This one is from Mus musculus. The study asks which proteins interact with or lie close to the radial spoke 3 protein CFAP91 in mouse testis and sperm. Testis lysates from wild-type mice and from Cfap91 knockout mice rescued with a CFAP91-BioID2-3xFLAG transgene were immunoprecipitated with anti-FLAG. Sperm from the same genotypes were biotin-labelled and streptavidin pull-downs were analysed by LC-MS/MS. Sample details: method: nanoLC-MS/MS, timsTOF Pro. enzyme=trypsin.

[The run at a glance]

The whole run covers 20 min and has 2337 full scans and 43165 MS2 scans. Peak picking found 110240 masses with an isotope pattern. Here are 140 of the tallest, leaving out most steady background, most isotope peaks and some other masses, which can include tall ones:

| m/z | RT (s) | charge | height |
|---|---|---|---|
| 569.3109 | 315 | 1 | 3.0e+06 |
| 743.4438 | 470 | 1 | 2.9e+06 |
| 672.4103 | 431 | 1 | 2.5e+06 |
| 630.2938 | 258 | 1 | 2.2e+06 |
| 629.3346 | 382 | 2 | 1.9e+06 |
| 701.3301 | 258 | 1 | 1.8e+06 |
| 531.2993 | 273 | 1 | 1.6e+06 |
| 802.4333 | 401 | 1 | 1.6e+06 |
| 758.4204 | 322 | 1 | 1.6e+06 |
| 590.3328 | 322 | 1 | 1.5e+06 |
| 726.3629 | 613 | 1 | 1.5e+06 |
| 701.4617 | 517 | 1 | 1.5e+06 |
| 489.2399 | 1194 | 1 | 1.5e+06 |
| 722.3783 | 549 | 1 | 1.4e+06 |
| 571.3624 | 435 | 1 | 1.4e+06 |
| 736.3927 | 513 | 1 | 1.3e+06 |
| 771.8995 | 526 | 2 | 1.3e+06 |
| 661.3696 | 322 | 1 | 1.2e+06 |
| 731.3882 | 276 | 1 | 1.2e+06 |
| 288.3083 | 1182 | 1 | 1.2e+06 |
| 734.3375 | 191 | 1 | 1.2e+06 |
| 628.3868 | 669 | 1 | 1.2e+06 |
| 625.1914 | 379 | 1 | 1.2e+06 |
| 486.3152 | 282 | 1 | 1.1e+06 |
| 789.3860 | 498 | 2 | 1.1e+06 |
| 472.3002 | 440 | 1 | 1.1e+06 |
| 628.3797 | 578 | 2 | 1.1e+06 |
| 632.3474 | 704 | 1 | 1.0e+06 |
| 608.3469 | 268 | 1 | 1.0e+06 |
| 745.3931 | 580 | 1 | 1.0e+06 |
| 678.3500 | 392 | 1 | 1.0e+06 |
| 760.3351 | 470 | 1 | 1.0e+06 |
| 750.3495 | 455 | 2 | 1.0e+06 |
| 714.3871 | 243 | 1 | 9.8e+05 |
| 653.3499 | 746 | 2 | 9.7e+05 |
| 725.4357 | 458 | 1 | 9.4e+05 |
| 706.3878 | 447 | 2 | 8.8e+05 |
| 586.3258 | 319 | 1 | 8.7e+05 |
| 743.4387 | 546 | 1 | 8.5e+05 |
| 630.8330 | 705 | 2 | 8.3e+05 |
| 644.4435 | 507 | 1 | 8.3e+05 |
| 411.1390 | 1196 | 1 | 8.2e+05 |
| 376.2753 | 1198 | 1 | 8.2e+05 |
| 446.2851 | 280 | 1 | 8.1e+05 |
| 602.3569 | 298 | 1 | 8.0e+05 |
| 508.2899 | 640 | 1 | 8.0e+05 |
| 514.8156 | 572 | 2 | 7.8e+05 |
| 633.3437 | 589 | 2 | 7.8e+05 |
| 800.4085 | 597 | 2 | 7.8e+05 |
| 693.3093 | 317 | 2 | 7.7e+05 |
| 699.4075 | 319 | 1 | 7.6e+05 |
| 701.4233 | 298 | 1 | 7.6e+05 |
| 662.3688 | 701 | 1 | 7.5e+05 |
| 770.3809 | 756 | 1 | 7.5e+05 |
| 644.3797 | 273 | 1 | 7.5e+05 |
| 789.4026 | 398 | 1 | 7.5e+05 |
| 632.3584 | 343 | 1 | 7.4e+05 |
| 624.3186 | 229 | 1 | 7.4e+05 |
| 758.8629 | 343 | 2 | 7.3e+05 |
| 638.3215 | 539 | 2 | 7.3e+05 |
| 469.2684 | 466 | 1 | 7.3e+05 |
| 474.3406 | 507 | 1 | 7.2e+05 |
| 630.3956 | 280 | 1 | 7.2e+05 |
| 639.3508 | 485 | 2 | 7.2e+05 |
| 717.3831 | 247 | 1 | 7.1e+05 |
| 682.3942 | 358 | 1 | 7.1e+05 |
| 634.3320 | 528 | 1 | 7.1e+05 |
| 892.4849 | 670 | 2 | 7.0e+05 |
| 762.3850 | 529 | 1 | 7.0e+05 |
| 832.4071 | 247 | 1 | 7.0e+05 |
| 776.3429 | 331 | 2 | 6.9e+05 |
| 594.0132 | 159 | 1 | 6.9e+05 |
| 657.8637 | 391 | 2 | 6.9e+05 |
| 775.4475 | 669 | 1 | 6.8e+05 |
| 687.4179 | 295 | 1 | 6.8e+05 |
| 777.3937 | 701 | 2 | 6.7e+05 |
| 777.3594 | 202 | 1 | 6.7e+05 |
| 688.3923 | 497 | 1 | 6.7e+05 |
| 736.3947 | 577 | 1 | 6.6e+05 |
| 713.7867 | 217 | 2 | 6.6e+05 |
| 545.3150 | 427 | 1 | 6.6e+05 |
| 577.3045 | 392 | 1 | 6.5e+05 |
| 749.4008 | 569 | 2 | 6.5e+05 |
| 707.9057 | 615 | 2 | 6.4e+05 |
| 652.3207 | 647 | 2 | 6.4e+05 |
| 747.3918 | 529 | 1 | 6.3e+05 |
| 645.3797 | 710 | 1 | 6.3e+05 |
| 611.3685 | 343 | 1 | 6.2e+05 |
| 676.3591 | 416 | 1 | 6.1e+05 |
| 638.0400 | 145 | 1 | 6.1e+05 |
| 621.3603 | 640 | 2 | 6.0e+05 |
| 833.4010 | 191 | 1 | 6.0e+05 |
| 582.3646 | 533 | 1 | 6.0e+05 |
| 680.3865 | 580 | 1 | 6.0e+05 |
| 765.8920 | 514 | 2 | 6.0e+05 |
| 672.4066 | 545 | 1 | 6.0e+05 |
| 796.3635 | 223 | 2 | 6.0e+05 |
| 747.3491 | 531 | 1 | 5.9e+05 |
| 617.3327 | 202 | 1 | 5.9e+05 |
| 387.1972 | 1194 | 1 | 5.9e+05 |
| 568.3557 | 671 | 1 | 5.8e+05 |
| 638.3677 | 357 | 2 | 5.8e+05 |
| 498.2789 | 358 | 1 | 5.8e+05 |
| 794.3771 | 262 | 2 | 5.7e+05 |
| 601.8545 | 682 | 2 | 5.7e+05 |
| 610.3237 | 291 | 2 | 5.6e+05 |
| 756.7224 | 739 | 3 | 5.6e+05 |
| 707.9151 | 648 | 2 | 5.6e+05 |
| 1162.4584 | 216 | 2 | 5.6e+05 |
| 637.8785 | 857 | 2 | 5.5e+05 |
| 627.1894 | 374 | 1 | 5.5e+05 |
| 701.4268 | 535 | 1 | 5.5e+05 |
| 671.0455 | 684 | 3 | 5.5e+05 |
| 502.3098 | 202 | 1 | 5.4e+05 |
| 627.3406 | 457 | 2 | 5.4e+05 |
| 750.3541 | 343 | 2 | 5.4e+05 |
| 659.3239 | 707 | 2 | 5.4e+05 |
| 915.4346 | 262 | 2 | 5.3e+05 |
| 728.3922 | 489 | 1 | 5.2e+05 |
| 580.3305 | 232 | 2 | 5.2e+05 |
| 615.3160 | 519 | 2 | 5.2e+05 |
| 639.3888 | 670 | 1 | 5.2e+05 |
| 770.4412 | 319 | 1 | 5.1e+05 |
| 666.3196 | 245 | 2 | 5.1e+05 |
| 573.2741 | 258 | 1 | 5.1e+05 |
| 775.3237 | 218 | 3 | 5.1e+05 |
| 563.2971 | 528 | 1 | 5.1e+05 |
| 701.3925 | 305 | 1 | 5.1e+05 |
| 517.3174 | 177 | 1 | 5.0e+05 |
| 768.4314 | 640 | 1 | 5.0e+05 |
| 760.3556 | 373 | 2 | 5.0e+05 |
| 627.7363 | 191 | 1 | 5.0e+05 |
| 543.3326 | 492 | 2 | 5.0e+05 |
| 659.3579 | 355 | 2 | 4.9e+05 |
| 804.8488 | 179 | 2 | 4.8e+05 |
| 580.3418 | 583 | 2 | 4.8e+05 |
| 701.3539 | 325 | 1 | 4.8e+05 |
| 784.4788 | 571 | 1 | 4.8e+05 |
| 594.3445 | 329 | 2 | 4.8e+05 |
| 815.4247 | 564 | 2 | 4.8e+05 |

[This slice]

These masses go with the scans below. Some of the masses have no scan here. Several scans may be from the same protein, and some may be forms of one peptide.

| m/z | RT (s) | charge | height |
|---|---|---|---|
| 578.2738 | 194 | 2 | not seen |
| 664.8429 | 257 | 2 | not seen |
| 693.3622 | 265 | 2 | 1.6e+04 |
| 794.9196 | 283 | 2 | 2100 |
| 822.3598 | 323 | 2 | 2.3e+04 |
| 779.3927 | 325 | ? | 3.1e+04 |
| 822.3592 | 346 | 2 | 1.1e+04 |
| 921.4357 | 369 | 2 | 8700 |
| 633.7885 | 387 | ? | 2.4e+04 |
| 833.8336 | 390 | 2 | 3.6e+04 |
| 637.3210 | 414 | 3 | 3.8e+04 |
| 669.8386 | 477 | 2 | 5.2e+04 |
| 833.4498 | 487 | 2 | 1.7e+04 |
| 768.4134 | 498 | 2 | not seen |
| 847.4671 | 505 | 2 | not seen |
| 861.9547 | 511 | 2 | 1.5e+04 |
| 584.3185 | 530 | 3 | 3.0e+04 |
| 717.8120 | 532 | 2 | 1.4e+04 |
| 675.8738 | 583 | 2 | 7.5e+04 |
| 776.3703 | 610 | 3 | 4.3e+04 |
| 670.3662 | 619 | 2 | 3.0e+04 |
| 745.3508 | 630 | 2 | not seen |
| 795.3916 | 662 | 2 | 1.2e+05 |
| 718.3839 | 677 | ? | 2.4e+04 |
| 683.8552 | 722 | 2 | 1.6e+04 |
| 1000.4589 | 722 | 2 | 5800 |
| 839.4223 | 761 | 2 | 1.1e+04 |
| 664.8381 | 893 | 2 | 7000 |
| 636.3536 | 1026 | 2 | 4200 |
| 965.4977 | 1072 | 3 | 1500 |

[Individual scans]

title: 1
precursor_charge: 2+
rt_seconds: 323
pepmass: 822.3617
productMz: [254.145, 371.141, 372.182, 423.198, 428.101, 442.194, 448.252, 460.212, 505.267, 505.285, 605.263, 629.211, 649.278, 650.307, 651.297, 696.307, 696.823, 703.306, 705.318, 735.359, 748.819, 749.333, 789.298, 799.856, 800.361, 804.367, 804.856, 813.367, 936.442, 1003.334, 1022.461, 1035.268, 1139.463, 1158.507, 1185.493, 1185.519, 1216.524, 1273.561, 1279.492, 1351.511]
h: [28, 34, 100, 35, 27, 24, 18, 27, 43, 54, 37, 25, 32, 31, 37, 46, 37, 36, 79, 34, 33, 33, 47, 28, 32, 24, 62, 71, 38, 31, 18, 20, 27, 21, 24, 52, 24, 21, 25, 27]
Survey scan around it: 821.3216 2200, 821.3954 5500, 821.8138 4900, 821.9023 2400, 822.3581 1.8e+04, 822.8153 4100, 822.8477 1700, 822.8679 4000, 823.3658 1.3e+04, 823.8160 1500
Marked peaks: y4 (505.267), y12-18^2+ (696.307), y12^2+ (705.318), b6 (735.359), y13^2+ (748.819), b7-18 (804.367), precursor-18^2+ (813.367), y9 (1022.461), b10 (1139.463), y10 (1185.519)
Ranking:
- FSHSYLSDSDTE(cam)AK (prob. 0.35)
- another sequence or form (prob. 0.65)

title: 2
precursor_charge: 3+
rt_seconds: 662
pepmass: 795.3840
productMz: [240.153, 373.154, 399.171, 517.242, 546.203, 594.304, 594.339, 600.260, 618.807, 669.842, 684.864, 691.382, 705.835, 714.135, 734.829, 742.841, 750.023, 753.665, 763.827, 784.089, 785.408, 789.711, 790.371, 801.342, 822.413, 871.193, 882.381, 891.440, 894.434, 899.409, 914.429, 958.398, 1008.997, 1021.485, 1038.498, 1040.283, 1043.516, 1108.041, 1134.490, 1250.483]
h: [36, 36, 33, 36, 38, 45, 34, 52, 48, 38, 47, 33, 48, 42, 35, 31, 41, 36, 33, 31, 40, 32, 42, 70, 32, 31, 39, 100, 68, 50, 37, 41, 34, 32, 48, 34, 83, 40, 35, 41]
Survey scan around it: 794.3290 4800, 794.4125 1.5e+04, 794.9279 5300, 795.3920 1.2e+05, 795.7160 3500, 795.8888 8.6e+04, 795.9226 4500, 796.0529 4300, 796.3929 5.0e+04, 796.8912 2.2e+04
Marked peaks: b4 (600.260), y12^2+ (669.842), y6 (691.382), precursor-17^3+ (789.711), b7-17 (882.381), y8 (891.440), b7 (899.409), y9-17 (1021.485), y9 (1038.498)
Ranking:
- (cam)-NHYQAEVFSVNFAESEEAKK (prob. 0.20)
- NH(cam)YQAEVFSVNFAESEEAKK (prob. 0.15)
- another sequence or form (prob. 0.65)

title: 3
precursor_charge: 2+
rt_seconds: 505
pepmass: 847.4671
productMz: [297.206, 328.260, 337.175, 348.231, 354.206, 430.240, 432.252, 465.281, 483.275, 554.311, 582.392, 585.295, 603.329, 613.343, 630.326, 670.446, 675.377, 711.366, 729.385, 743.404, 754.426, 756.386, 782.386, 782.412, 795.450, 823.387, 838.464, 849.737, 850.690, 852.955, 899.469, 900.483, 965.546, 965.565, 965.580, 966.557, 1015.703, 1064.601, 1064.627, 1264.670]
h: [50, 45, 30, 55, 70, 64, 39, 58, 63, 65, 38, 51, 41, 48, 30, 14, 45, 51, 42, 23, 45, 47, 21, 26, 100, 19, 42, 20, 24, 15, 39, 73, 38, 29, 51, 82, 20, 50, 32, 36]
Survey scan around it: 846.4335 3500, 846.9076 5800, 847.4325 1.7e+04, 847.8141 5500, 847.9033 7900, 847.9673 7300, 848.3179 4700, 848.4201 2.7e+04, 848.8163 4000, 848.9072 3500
Marked peaks: b4 (430.240), y4 (483.275), y5 (554.311), b7-18 (711.366), b7 (729.385), b8-18 (782.412), y7 (795.450), precursor-18^2+ (838.464), b9 (899.469), y9 (965.546), y10 (1064.627)
Ranking:
- SKVDEAVAVLQAHQAK (prob. 0.90)

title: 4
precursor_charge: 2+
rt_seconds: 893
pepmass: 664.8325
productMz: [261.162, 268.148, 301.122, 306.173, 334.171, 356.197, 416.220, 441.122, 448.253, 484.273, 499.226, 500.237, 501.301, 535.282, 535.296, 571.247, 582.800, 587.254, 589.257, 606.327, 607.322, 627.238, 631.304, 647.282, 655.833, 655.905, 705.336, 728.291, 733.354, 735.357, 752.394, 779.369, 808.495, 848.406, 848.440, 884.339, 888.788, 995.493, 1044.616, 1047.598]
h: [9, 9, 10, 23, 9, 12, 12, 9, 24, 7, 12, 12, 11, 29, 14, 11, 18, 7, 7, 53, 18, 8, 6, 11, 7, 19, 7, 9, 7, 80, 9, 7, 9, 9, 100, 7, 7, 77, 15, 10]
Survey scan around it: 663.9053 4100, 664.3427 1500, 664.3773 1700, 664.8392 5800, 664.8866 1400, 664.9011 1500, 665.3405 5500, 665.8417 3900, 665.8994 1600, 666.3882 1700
Marked peaks: int(FL) (261.162), y5 (535.282), precursor-18^2+ (655.833), b5-18 (705.336), y7 (735.357), y8 (848.440), y9 (995.493)
Ranking:
- FWFLEASTEAK (prob. 0.90)

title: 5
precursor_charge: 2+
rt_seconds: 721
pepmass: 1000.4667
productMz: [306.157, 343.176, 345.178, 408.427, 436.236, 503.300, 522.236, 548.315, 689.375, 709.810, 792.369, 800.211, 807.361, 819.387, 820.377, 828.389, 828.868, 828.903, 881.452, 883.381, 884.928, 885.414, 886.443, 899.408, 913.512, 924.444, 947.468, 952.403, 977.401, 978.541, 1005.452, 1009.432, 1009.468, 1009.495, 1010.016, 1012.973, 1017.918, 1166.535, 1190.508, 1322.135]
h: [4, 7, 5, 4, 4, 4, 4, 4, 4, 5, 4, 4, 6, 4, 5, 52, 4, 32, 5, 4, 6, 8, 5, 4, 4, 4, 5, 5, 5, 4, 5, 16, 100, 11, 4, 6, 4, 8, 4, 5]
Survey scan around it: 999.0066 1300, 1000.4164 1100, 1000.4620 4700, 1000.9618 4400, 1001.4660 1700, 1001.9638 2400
Marked peaks: y4 (503.300), int(FLTC(cam)) (522.236), y7 (792.369), y15-18^2+ (819.387), y15^2+ (828.389), y16^2+ (884.928), b9 (947.468), y8 (952.403), y10 (1166.535)
Ranking:
- AC(cam)LPSGTFLTC(cam)SSDNTIR (prob. 0.90)

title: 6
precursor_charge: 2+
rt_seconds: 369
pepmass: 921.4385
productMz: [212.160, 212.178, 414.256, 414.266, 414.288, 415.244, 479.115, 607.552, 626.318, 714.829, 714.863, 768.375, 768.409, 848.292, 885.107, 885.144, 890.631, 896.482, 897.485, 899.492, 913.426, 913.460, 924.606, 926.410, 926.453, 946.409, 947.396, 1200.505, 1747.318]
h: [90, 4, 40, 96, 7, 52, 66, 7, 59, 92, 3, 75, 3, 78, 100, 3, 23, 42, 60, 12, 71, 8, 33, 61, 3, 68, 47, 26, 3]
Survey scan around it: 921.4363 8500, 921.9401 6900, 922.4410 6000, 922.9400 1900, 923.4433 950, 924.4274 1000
Marked peaks: nothing assigned
Ranking: unassigned

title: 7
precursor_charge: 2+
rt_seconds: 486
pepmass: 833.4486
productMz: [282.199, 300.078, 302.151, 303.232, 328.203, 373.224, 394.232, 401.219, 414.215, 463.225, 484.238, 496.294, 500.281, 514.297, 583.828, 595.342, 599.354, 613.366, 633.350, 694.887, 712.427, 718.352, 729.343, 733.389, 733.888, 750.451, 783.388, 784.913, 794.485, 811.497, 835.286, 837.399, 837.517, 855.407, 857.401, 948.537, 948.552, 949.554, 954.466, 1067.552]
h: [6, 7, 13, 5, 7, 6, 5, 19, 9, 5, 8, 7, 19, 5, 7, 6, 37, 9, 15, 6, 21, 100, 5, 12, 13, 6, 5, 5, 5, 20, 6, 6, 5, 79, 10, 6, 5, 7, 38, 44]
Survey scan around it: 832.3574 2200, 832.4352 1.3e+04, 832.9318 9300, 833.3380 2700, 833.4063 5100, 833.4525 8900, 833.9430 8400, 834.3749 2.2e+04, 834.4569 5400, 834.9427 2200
Marked peaks: b5 (500.281), b10-18^2+ (514.297), y12^2+ (583.828), y13^2+ (633.350), b7 (712.427), y8 (718.352), y15^2+ (733.389), y15^2+ iso1 (733.888), b8 (811.497), y9-18 (837.399), y9 (855.407), b9 (948.552), y10 (954.466), y11 (1067.552)
Ranking:
- VTAEVVLVHPGGGSTSR (prob. 0.90)

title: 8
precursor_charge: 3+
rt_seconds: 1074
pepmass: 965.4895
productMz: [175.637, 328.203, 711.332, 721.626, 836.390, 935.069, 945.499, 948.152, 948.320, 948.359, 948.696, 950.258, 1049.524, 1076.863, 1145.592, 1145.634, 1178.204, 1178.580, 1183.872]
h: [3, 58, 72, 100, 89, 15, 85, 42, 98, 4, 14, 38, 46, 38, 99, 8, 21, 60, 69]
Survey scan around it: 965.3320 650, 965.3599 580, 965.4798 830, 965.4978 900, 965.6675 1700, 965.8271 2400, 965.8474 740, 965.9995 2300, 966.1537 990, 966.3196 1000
Marked peaks: nothing assigned
Ranking: unknown

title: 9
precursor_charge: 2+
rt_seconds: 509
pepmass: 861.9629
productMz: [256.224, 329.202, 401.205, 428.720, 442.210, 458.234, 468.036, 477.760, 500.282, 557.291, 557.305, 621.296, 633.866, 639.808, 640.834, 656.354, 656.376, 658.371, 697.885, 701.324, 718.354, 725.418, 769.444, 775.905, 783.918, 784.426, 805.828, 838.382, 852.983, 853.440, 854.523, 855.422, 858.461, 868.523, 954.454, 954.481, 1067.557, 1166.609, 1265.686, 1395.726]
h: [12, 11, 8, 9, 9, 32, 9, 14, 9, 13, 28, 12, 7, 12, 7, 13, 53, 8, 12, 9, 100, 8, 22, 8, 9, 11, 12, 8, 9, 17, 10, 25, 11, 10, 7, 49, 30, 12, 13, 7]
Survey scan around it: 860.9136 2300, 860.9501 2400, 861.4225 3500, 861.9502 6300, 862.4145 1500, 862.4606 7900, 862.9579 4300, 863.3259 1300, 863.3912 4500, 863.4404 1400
Relative to scan 7, this peptide measures about 57.03 Da heavier. Recurring here: that scan's y8, y9, y10 and y11. Shifted by that mass: scan 7's b7 to 769.444, b8 to 868.523.
Marked peaks: int(TAEV) (401.205), b5 (557.291), y7 (621.296), b6 (656.354), y14^2+ (697.885), y8-17 (701.324), y8 (718.354), b7 (769.444), y16^2+ (783.918), y16^2+ iso1 (784.426), y9-17 (838.382), precursor-17^2+ (853.440), y9 (855.422), b8 (868.523), y10 (954.481), y11 (1067.557), y12 (1166.609), y13 (1265.686)
Ranking:
- (cam)-VTAEVVLVHPGGGSTSR (prob. 0.90)

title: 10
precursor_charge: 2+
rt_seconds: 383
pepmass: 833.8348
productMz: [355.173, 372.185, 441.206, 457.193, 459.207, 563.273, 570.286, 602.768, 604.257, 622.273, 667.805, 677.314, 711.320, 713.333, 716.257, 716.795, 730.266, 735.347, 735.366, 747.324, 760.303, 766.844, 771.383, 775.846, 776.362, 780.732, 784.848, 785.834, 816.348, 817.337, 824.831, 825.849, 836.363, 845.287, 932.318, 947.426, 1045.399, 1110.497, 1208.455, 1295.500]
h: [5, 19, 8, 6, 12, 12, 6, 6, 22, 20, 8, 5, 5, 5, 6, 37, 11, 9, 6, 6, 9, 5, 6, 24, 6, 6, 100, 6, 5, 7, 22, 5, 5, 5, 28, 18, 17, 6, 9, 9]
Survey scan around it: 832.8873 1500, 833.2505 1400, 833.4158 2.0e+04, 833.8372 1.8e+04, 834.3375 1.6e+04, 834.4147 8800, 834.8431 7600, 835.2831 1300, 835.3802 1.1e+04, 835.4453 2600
Marked peaks: b4 (459.207), y5 (563.273), b5-18 (604.257), b5 (622.273), y12-98^2+ (667.805), y13-98^2+ (711.320), b12-18^2+ (716.257), y12^2+ (716.795), y6 (730.266), b6 (735.347), y7-98 (747.324), y13^2+ (760.303), precursor-98^2+ (784.848), precursor-18^2+ (824.831), y7 (845.287), y8 (932.318), y9-98 (947.426), y9 (1045.399), y10-98 (1110.497), y10 (1208.455), y11 (1295.500)
Ranking:
- FSHSYLSDS(ph)DTEAK (prob. 0.80)
- FSHSYLSDSDT(ph)EAK (prob. 0.15)

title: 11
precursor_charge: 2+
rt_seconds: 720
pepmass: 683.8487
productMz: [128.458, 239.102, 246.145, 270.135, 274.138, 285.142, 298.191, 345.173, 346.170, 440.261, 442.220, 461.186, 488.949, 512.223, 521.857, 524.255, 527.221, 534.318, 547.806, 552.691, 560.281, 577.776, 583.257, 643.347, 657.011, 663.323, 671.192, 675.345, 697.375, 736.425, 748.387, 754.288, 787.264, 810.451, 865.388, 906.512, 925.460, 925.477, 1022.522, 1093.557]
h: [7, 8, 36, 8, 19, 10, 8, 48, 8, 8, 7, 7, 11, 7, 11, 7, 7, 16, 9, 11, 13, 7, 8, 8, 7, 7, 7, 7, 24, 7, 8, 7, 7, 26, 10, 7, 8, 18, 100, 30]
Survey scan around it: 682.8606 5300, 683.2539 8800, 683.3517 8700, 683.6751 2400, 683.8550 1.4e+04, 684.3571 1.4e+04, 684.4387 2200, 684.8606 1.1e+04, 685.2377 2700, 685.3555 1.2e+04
Marked peaks: b4 (442.220), precursor-17^2+ (675.345), y5 (697.375), y6 (810.451), y7 (925.477), y8 (1022.522), y9 (1093.557)
Ranking:
- C(cam)LAPDIYPVYR (prob. 0.99)

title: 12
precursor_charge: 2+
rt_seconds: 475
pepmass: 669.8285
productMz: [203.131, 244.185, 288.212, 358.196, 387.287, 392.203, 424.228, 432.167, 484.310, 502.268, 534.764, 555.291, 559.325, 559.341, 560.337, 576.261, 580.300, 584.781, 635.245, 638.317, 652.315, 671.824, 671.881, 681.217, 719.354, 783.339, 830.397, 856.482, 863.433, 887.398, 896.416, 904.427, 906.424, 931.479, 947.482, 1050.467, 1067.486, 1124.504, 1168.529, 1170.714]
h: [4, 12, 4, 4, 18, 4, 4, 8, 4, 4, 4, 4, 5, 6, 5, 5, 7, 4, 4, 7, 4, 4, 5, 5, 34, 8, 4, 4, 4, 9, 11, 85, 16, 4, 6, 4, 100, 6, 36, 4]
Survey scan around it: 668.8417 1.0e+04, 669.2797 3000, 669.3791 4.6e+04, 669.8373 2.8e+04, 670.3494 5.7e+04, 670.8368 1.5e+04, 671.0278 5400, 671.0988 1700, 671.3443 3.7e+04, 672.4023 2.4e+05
Marked peaks: y5 (559.325), y10-17^2+ (576.261), y10^2+ (584.781), y6 (719.354), y7-17 (830.397), y8-17 (887.398), y8 (904.427), y9-17 (1050.467), y9 (1067.486), y10 (1168.529)
Ranking:
- (cam)-ITYGQC(cam)GDVLR (prob. 0.85)
- another sequence or form (prob. 0.15)

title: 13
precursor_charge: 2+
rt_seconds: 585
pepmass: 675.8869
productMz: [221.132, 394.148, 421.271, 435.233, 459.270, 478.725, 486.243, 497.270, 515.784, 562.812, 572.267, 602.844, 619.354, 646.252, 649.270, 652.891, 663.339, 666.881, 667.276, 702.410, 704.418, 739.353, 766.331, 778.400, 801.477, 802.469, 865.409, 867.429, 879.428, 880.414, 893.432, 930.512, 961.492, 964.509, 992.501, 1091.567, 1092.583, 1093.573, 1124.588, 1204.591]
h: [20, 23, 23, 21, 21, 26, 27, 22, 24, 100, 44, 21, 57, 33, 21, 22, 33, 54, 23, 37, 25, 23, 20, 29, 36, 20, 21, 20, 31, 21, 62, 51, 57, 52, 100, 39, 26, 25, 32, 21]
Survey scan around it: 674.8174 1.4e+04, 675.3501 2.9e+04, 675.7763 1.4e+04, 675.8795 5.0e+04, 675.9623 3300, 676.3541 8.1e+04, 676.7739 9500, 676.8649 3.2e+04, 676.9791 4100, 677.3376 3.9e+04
Marked peaks: y10^2+ (562.812), y11^2+ (619.354), precursor-18^2+ (666.881), y6 (702.410), b7 (778.400), y7 (801.477), b8 (893.432), y8 (930.512), a9 (964.509), b9 (992.501), b10 (1091.567), y10 (1124.588)
Ranking:
- LLGHEVEDVVIK (prob. 0.99)

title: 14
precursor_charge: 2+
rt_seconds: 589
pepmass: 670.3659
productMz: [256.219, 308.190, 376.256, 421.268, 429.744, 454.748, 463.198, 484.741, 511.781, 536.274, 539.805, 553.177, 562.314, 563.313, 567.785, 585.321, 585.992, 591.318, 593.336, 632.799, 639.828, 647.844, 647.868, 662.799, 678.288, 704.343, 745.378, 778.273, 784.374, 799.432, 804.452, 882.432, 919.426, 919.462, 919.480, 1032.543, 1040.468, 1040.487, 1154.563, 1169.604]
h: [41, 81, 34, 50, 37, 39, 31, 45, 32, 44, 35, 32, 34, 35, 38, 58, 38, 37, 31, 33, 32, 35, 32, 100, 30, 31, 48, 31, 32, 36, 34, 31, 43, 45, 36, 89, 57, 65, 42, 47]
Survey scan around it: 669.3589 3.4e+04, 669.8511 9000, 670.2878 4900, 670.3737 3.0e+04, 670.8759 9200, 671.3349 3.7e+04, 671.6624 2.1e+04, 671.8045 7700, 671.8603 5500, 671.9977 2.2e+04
Marked peaks: b4 (536.274), y5 (563.313), y10^2+ (585.321), y7 (804.452), y8 (919.480), y9 (1032.543), y10 (1169.604)
Ranking:
- (cam)-LHIDQIDSTLK (prob. 0.85)
- another sequence or form (prob. 0.15)

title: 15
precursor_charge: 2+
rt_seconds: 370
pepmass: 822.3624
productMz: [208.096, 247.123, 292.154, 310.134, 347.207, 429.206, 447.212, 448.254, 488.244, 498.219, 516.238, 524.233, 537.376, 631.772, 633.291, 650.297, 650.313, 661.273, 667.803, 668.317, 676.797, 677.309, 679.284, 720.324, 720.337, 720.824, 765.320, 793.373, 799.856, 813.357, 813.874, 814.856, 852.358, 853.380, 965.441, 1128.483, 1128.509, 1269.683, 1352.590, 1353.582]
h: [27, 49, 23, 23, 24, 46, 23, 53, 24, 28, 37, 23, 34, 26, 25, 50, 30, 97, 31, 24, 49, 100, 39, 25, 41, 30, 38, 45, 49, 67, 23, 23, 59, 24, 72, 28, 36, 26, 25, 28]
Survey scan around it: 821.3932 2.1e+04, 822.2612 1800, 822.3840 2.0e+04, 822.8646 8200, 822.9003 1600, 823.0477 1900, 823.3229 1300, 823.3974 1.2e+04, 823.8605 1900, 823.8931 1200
Marked peaks: b4-18 (498.219), y6 (650.297), b5-18 (661.273), y12-18^2+ (667.803), y12^2+ (676.797), b5 (679.284), y13^2+ (720.324), y13^2+ iso1 (720.824), y7 (765.320), precursor-18^2+ (813.357), y8 (852.358), y9 (965.441), y10 (1128.509), y12 (1352.590), y12 iso1 (1353.582)
Ranking:
- (cam)-FSHSYLSDSDTEAK (prob. 0.80)
- another sequence or form (prob. 0.20)

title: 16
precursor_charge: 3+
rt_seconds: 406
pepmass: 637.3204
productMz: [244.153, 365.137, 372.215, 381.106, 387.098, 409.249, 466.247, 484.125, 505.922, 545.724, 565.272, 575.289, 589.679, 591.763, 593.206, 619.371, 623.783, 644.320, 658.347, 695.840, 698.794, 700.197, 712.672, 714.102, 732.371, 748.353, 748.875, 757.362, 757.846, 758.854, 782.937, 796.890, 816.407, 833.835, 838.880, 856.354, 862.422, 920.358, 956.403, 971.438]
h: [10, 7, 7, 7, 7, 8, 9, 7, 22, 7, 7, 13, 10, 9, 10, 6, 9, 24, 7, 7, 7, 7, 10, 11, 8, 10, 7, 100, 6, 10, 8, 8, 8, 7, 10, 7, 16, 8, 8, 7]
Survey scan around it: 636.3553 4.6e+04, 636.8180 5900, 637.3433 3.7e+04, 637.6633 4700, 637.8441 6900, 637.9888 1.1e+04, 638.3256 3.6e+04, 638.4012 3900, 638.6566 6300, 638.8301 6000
Marked peaks: y14^3+ (575.289), y10^2+ (644.320), y12-18^2+ (748.353), y12^2+ (757.362), b14-17^2+ (816.407), y14^2+ (862.422)
Ranking:
- SVPIPEKEIEC(cam)TQHSR (prob. 0.60)
- another sequence or form (prob. 0.40)

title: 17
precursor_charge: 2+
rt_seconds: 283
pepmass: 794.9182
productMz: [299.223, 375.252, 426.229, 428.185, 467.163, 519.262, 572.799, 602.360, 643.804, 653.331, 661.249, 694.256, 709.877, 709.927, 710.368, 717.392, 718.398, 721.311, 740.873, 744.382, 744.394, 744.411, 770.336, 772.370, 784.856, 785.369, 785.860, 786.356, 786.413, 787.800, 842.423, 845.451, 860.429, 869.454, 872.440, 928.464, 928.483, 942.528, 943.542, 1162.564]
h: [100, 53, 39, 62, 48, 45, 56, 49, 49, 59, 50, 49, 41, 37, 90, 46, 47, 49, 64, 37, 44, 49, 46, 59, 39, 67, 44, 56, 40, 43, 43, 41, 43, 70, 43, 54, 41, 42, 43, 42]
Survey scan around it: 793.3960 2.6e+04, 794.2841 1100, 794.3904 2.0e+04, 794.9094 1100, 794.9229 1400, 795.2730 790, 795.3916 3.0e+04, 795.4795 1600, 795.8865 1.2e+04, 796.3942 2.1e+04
Marked peaks: y5 (602.360), y12^2+ (709.877), y6 (717.392), b6 (744.394), precursor-17^2+ (786.413), y7 (845.451), b7 (872.440), y8-18 (928.483)
Ranking:
- (cam)-LKESQTQDNITVR (prob. 0.30)
- another sequence or form (prob. 0.70)

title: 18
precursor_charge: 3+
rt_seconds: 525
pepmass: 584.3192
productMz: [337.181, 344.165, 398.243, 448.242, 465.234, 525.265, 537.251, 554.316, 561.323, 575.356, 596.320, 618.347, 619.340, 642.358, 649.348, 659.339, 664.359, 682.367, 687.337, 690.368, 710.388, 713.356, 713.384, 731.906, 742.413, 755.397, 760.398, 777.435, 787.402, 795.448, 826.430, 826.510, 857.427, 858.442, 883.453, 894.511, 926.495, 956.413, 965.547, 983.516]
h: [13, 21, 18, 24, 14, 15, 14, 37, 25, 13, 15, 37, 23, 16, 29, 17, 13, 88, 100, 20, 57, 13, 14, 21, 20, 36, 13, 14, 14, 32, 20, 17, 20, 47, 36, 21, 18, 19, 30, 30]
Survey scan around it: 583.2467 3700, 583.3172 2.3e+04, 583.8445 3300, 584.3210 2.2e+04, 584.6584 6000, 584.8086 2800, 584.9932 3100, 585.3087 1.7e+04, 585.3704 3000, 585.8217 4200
Marked peaks: b6^2+ (344.165), a6 (659.339), y6 (682.367), b6 (687.337), y13^2+ (690.368), y7 (795.448), b8 (857.427), y8 (894.511), y9 (965.547)
Ranking:
- (cam)-SKVDEAVAVLQAHQAK (prob. 0.30)
- another sequence or form (prob. 0.70)

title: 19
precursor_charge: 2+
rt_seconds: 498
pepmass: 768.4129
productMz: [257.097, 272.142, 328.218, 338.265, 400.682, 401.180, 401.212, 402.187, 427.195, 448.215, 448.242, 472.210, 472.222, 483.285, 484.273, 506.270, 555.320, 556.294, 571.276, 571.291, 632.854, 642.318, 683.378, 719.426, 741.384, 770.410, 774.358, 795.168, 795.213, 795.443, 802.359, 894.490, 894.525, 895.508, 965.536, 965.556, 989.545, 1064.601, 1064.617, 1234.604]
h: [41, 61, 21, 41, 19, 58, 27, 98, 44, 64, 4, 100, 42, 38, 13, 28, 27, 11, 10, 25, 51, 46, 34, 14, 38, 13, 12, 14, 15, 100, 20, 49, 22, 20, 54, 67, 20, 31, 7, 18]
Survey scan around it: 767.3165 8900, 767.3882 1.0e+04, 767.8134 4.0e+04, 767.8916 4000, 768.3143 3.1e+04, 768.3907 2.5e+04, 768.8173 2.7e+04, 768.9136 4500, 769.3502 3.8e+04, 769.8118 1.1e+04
Marked peaks: b4 (472.210), y9^2+ (483.285), b5 (571.276), y12^2+ (632.854), b6 (642.318), b7 (741.384), y7 (795.443), y8 (894.525), y9 (965.556), y10 (1064.617)
Ranking:
- (cam)-VDEAVAVLQAHQAK (prob. 0.20)
- VD(cam)EAVAVLQAHQAK (prob. 0.15)
- another sequence or form (prob. 0.65)

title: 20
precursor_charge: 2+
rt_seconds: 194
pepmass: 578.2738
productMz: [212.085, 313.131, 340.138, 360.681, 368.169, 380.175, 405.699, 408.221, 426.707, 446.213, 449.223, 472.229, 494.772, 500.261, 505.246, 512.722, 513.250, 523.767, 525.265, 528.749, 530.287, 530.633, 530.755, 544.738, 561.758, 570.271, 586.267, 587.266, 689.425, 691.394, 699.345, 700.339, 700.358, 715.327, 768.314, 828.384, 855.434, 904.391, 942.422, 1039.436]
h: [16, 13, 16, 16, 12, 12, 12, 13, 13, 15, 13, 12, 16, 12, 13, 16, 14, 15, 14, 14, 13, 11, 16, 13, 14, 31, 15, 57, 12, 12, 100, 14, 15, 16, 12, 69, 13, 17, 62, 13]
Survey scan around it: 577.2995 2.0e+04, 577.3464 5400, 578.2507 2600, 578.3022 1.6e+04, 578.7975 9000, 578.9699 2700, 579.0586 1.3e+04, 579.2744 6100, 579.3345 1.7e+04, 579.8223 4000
Marked peaks: b5 (586.267), y5 (699.345), b6 (715.327), y6 (828.384)
Ranking:
- IVDEEEFFK (prob. 0.85)
- another sequence or form (prob. 0.15)

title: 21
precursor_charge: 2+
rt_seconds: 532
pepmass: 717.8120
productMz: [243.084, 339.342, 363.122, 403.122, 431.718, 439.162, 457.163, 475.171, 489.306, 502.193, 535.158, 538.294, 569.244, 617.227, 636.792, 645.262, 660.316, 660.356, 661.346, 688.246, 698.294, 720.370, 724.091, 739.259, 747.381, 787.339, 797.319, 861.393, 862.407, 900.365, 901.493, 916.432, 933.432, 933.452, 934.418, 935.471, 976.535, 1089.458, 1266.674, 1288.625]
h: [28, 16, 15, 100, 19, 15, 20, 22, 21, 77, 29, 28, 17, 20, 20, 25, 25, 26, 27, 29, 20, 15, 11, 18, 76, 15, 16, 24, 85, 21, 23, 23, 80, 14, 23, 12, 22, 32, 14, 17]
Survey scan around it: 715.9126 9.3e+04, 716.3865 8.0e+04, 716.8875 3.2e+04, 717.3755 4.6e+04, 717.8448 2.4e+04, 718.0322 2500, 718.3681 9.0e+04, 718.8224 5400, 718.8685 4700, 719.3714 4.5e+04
Marked peaks: y6 (660.356), b7 (688.246), y7 (747.381), y8 (862.407), y9-17 (916.432), y9 (933.452)
Ranking:
- GDDDVADSSAFHAK (prob. 0.85)
- another sequence or form (prob. 0.15)

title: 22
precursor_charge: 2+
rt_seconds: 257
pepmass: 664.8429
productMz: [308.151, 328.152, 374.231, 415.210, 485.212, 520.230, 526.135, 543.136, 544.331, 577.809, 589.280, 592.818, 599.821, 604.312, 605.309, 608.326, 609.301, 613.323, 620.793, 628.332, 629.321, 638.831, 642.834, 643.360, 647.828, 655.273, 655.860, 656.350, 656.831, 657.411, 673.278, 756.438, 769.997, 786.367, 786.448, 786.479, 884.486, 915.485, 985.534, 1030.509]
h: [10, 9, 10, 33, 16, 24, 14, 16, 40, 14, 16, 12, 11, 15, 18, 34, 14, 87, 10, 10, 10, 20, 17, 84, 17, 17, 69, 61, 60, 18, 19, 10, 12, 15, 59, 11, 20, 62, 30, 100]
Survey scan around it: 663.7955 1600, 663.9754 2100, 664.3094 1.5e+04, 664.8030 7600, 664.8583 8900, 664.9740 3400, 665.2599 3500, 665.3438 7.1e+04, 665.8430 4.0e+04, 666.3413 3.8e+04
Marked peaks: y6 (643.360), y7 (756.438), y9 (884.486), y10 (985.534)
Ranking:
- QQSTGAIPATQAR (prob. 0.90)

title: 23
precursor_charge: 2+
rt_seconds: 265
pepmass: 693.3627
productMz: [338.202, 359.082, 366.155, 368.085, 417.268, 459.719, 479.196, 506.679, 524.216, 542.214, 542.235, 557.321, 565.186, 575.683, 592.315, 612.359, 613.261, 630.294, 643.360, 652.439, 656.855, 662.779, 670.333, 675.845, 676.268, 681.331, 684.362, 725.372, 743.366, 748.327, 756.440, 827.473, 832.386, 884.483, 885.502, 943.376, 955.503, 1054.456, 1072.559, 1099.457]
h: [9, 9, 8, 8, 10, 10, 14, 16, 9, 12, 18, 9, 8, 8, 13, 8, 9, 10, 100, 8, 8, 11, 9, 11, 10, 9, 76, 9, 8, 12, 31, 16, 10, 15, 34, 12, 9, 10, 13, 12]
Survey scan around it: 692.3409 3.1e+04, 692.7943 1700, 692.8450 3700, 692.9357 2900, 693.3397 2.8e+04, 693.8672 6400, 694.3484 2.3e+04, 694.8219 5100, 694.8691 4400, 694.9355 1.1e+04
Marked peaks: b5-17 (542.214), y12-17^2+ (592.315), b6-17 (613.261), b6 (630.294), y6 (643.360), precursor-18^2+ (684.362), b7-18 (725.372), b7 (743.366), y7 (756.440), y8 (827.473), y9 (884.483), y11 (1072.559)
Ranking:
- (cam)-QQSTGAIPATQAR (prob. 0.35)
- another sequence or form (prob. 0.65)

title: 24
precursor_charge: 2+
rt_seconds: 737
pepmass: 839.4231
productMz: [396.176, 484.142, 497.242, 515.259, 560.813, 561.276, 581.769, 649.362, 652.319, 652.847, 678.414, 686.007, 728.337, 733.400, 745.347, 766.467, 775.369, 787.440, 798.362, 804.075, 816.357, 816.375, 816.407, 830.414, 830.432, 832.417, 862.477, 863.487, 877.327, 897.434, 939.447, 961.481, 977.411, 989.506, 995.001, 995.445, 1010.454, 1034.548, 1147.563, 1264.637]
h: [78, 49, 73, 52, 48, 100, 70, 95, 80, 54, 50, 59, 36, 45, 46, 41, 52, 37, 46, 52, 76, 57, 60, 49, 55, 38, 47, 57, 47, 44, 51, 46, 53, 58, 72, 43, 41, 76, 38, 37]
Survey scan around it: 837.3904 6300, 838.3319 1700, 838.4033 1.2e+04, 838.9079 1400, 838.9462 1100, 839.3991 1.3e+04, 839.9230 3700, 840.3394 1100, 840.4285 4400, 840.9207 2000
Marked peaks: nothing assigned
Ranking: no peptide assigned

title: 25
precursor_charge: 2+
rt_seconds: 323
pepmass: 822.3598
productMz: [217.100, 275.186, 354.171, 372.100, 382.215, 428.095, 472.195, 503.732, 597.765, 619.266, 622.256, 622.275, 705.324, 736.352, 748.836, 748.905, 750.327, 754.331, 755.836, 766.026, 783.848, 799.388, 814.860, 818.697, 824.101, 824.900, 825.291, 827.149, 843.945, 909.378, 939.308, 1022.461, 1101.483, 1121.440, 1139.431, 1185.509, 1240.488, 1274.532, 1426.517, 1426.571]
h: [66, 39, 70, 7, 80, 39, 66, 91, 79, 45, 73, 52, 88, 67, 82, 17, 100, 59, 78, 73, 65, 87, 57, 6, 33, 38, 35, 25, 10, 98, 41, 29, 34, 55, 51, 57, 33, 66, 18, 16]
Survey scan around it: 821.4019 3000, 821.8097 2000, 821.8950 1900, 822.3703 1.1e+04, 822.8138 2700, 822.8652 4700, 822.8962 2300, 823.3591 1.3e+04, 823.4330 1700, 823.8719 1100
Marked peaks: b2-18 (217.100), b5 (622.256), y12^2+ (705.324), y13^2+ (748.836), y8 (909.378), y9 (1022.461), b10-18 (1121.440), y10 (1185.509), b11 (1240.488), b12 (1426.571)
Ranking:
- FSHSYLSDSDTE(cam)AK (prob. 0.35)
- FSHSYLSDSD(cam)TEAK (prob. 0.15)
- FSHSYLSD(cam)SDTEAK (prob. 0.15)
- another sequence or form (prob. 0.35)

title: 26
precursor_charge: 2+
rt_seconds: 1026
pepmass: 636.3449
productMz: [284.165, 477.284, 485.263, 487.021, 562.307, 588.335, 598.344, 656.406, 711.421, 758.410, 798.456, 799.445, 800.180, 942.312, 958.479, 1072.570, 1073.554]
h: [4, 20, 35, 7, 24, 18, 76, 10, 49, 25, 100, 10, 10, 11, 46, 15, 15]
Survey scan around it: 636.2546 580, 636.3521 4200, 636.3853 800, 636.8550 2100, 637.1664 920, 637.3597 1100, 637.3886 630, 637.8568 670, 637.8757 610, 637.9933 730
Marked peaks: y4 (598.344), y5 (711.421), y6 (798.456), y7 (958.479)
Ranking:
- SLLC(cam)SLIYFR (prob. 0.90)

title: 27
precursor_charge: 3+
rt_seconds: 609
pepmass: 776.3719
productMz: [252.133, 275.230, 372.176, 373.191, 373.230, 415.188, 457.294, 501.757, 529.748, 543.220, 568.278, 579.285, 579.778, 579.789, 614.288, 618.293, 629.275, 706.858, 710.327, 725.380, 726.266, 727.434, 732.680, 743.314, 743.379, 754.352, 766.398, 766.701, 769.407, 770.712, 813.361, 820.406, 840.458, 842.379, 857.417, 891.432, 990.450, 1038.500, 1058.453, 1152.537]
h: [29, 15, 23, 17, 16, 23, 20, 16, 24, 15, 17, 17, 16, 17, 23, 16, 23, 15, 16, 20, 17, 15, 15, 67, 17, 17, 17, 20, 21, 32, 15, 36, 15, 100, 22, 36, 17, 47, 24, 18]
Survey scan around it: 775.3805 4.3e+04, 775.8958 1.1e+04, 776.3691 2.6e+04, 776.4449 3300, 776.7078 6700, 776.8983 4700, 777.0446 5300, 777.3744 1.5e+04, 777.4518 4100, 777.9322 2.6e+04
Marked peaks: b9-18^2+ (529.748), y10-17^2+ (568.278), b12-17^2+ (710.327), b6 (743.314), y13^2+ (743.379), b13^2+ (754.352), y7 (820.406), b7 (842.379), y15^2+ (857.417), y8 (891.432), y9 (1038.500), b9-18 (1058.453), y10 (1152.537)
Ranking:
- NHYQAEVFSVNFAESEEAKK (prob. 0.90)

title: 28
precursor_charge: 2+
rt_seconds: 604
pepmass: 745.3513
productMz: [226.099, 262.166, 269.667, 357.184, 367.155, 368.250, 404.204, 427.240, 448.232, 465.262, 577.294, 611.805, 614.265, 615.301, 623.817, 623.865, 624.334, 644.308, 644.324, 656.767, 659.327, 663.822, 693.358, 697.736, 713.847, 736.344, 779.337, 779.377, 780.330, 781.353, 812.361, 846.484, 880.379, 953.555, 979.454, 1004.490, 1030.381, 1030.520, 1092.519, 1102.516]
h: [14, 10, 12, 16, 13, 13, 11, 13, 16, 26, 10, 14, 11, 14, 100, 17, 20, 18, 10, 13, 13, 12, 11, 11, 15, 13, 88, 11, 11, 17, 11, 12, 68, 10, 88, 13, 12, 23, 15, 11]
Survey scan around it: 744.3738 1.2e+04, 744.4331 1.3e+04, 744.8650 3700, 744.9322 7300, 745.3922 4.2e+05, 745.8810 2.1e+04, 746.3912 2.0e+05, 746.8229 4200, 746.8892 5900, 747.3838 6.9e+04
Marked peaks: y11-17^2+ (615.301), y11^2+ (623.817), b7-18 (693.358), precursor-18^2+ (736.344), y6 (779.337), y7 (880.379), y8 (979.454), y9 (1092.519)
Ranking:
- ENPGIVTC(cam)LEDSR (prob. 0.90)

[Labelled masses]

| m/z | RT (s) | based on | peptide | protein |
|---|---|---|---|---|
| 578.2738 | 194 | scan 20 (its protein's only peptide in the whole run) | IVDEEEFFK | Ccnb3 (rests on one peptide) |
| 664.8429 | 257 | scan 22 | QQSTGAIPATQAR | Tom1 |
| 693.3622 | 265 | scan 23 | (cam)-QQSTGAIPATQAR (only a guess) | Tom1, if the peptide is right |
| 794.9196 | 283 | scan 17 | (cam)-LKESQTQDNITVR (only a guess) | Upf1, if the peptide is right |
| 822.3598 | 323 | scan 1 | FSHSYLSDSDTE(cam)AK (only a guess) | Myo18a, if the peptide is right |
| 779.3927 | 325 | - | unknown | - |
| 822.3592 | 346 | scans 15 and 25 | (cam)-FSHSYLSDSDTEAK (uncertain) | Myo18a, if the peptide is right |
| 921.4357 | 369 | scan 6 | unknown | - |
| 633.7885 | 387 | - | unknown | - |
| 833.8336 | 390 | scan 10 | FSHSYLSDS(ph)DTEAK (site uncertain) | Myo18a |
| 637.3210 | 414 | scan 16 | SVPIPEKEIEC(cam)TQHSR (uncertain) | Stk31, if the peptide is right |
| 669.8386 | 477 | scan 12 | (cam)-ITYGQC(cam)GDVLR | Myl4 (or a close relative) |
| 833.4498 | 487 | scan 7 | VTAEVVLVHPGGGSTSR | Rpn1 |
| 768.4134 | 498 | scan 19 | (cam)-VDEAVAVLQAHQAK (only a guess) | Pabpc1, if the peptide is right |
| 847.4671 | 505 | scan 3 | SKVDEAVAVLQAHQAK | Pabpc1 |
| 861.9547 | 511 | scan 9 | (cam)-VTAEVVLVHPGGGSTSR | Rpn1 |
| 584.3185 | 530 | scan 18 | (cam)-SKVDEAVAVLQAHQAK (only a guess) | Pabpc1, if the peptide is right |
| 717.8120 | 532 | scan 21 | GDDDVADSSAFHAK | Wdr62 |
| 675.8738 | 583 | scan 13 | LLGHEVEDVVIK | Upf1 |
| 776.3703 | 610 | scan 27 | NHYQAEVFSVNFAESEEAKK | Serpina1a (or a close relative) |
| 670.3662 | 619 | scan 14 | (cam)-LHIDQIDSTLK | Vcam1 |
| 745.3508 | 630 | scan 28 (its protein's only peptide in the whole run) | ENPGIVTC(cam)LEDSR | Uba1y (rests on one peptide) |
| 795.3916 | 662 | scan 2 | (cam)-NHYQAEVFSVNFAESEEAKK (only a guess) | Serpina1a (or a close relative), if the peptide is right |
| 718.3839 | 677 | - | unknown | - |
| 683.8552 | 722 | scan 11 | C(cam)LAPDIYPVYR | Vcam1 |
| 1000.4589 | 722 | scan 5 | AC(cam)LPSGTFLTC(cam)SSDNTIR | Wdr62 |
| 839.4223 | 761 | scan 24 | unknown | - |
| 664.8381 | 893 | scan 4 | FWFLEASTEAK | Wdr62 |
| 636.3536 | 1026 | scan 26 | SLLC(cam)SLIYFR | Stk31 |
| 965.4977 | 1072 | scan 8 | unknown | - |

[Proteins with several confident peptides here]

- Scans 4, 5 and 21: 3 peptides of WD repeat-containing protein 62 (Wdr62, Q3U3T8). These scans cover residues 223-233, 421-438 and 842-855 of its 1523 residues.
- Scans 11 and 14: 2 peptides of Vascular cell adhesion protein 1 (Vcam1, P29533). These scans cover residues 137-147 and 199-209 of its 739 residues.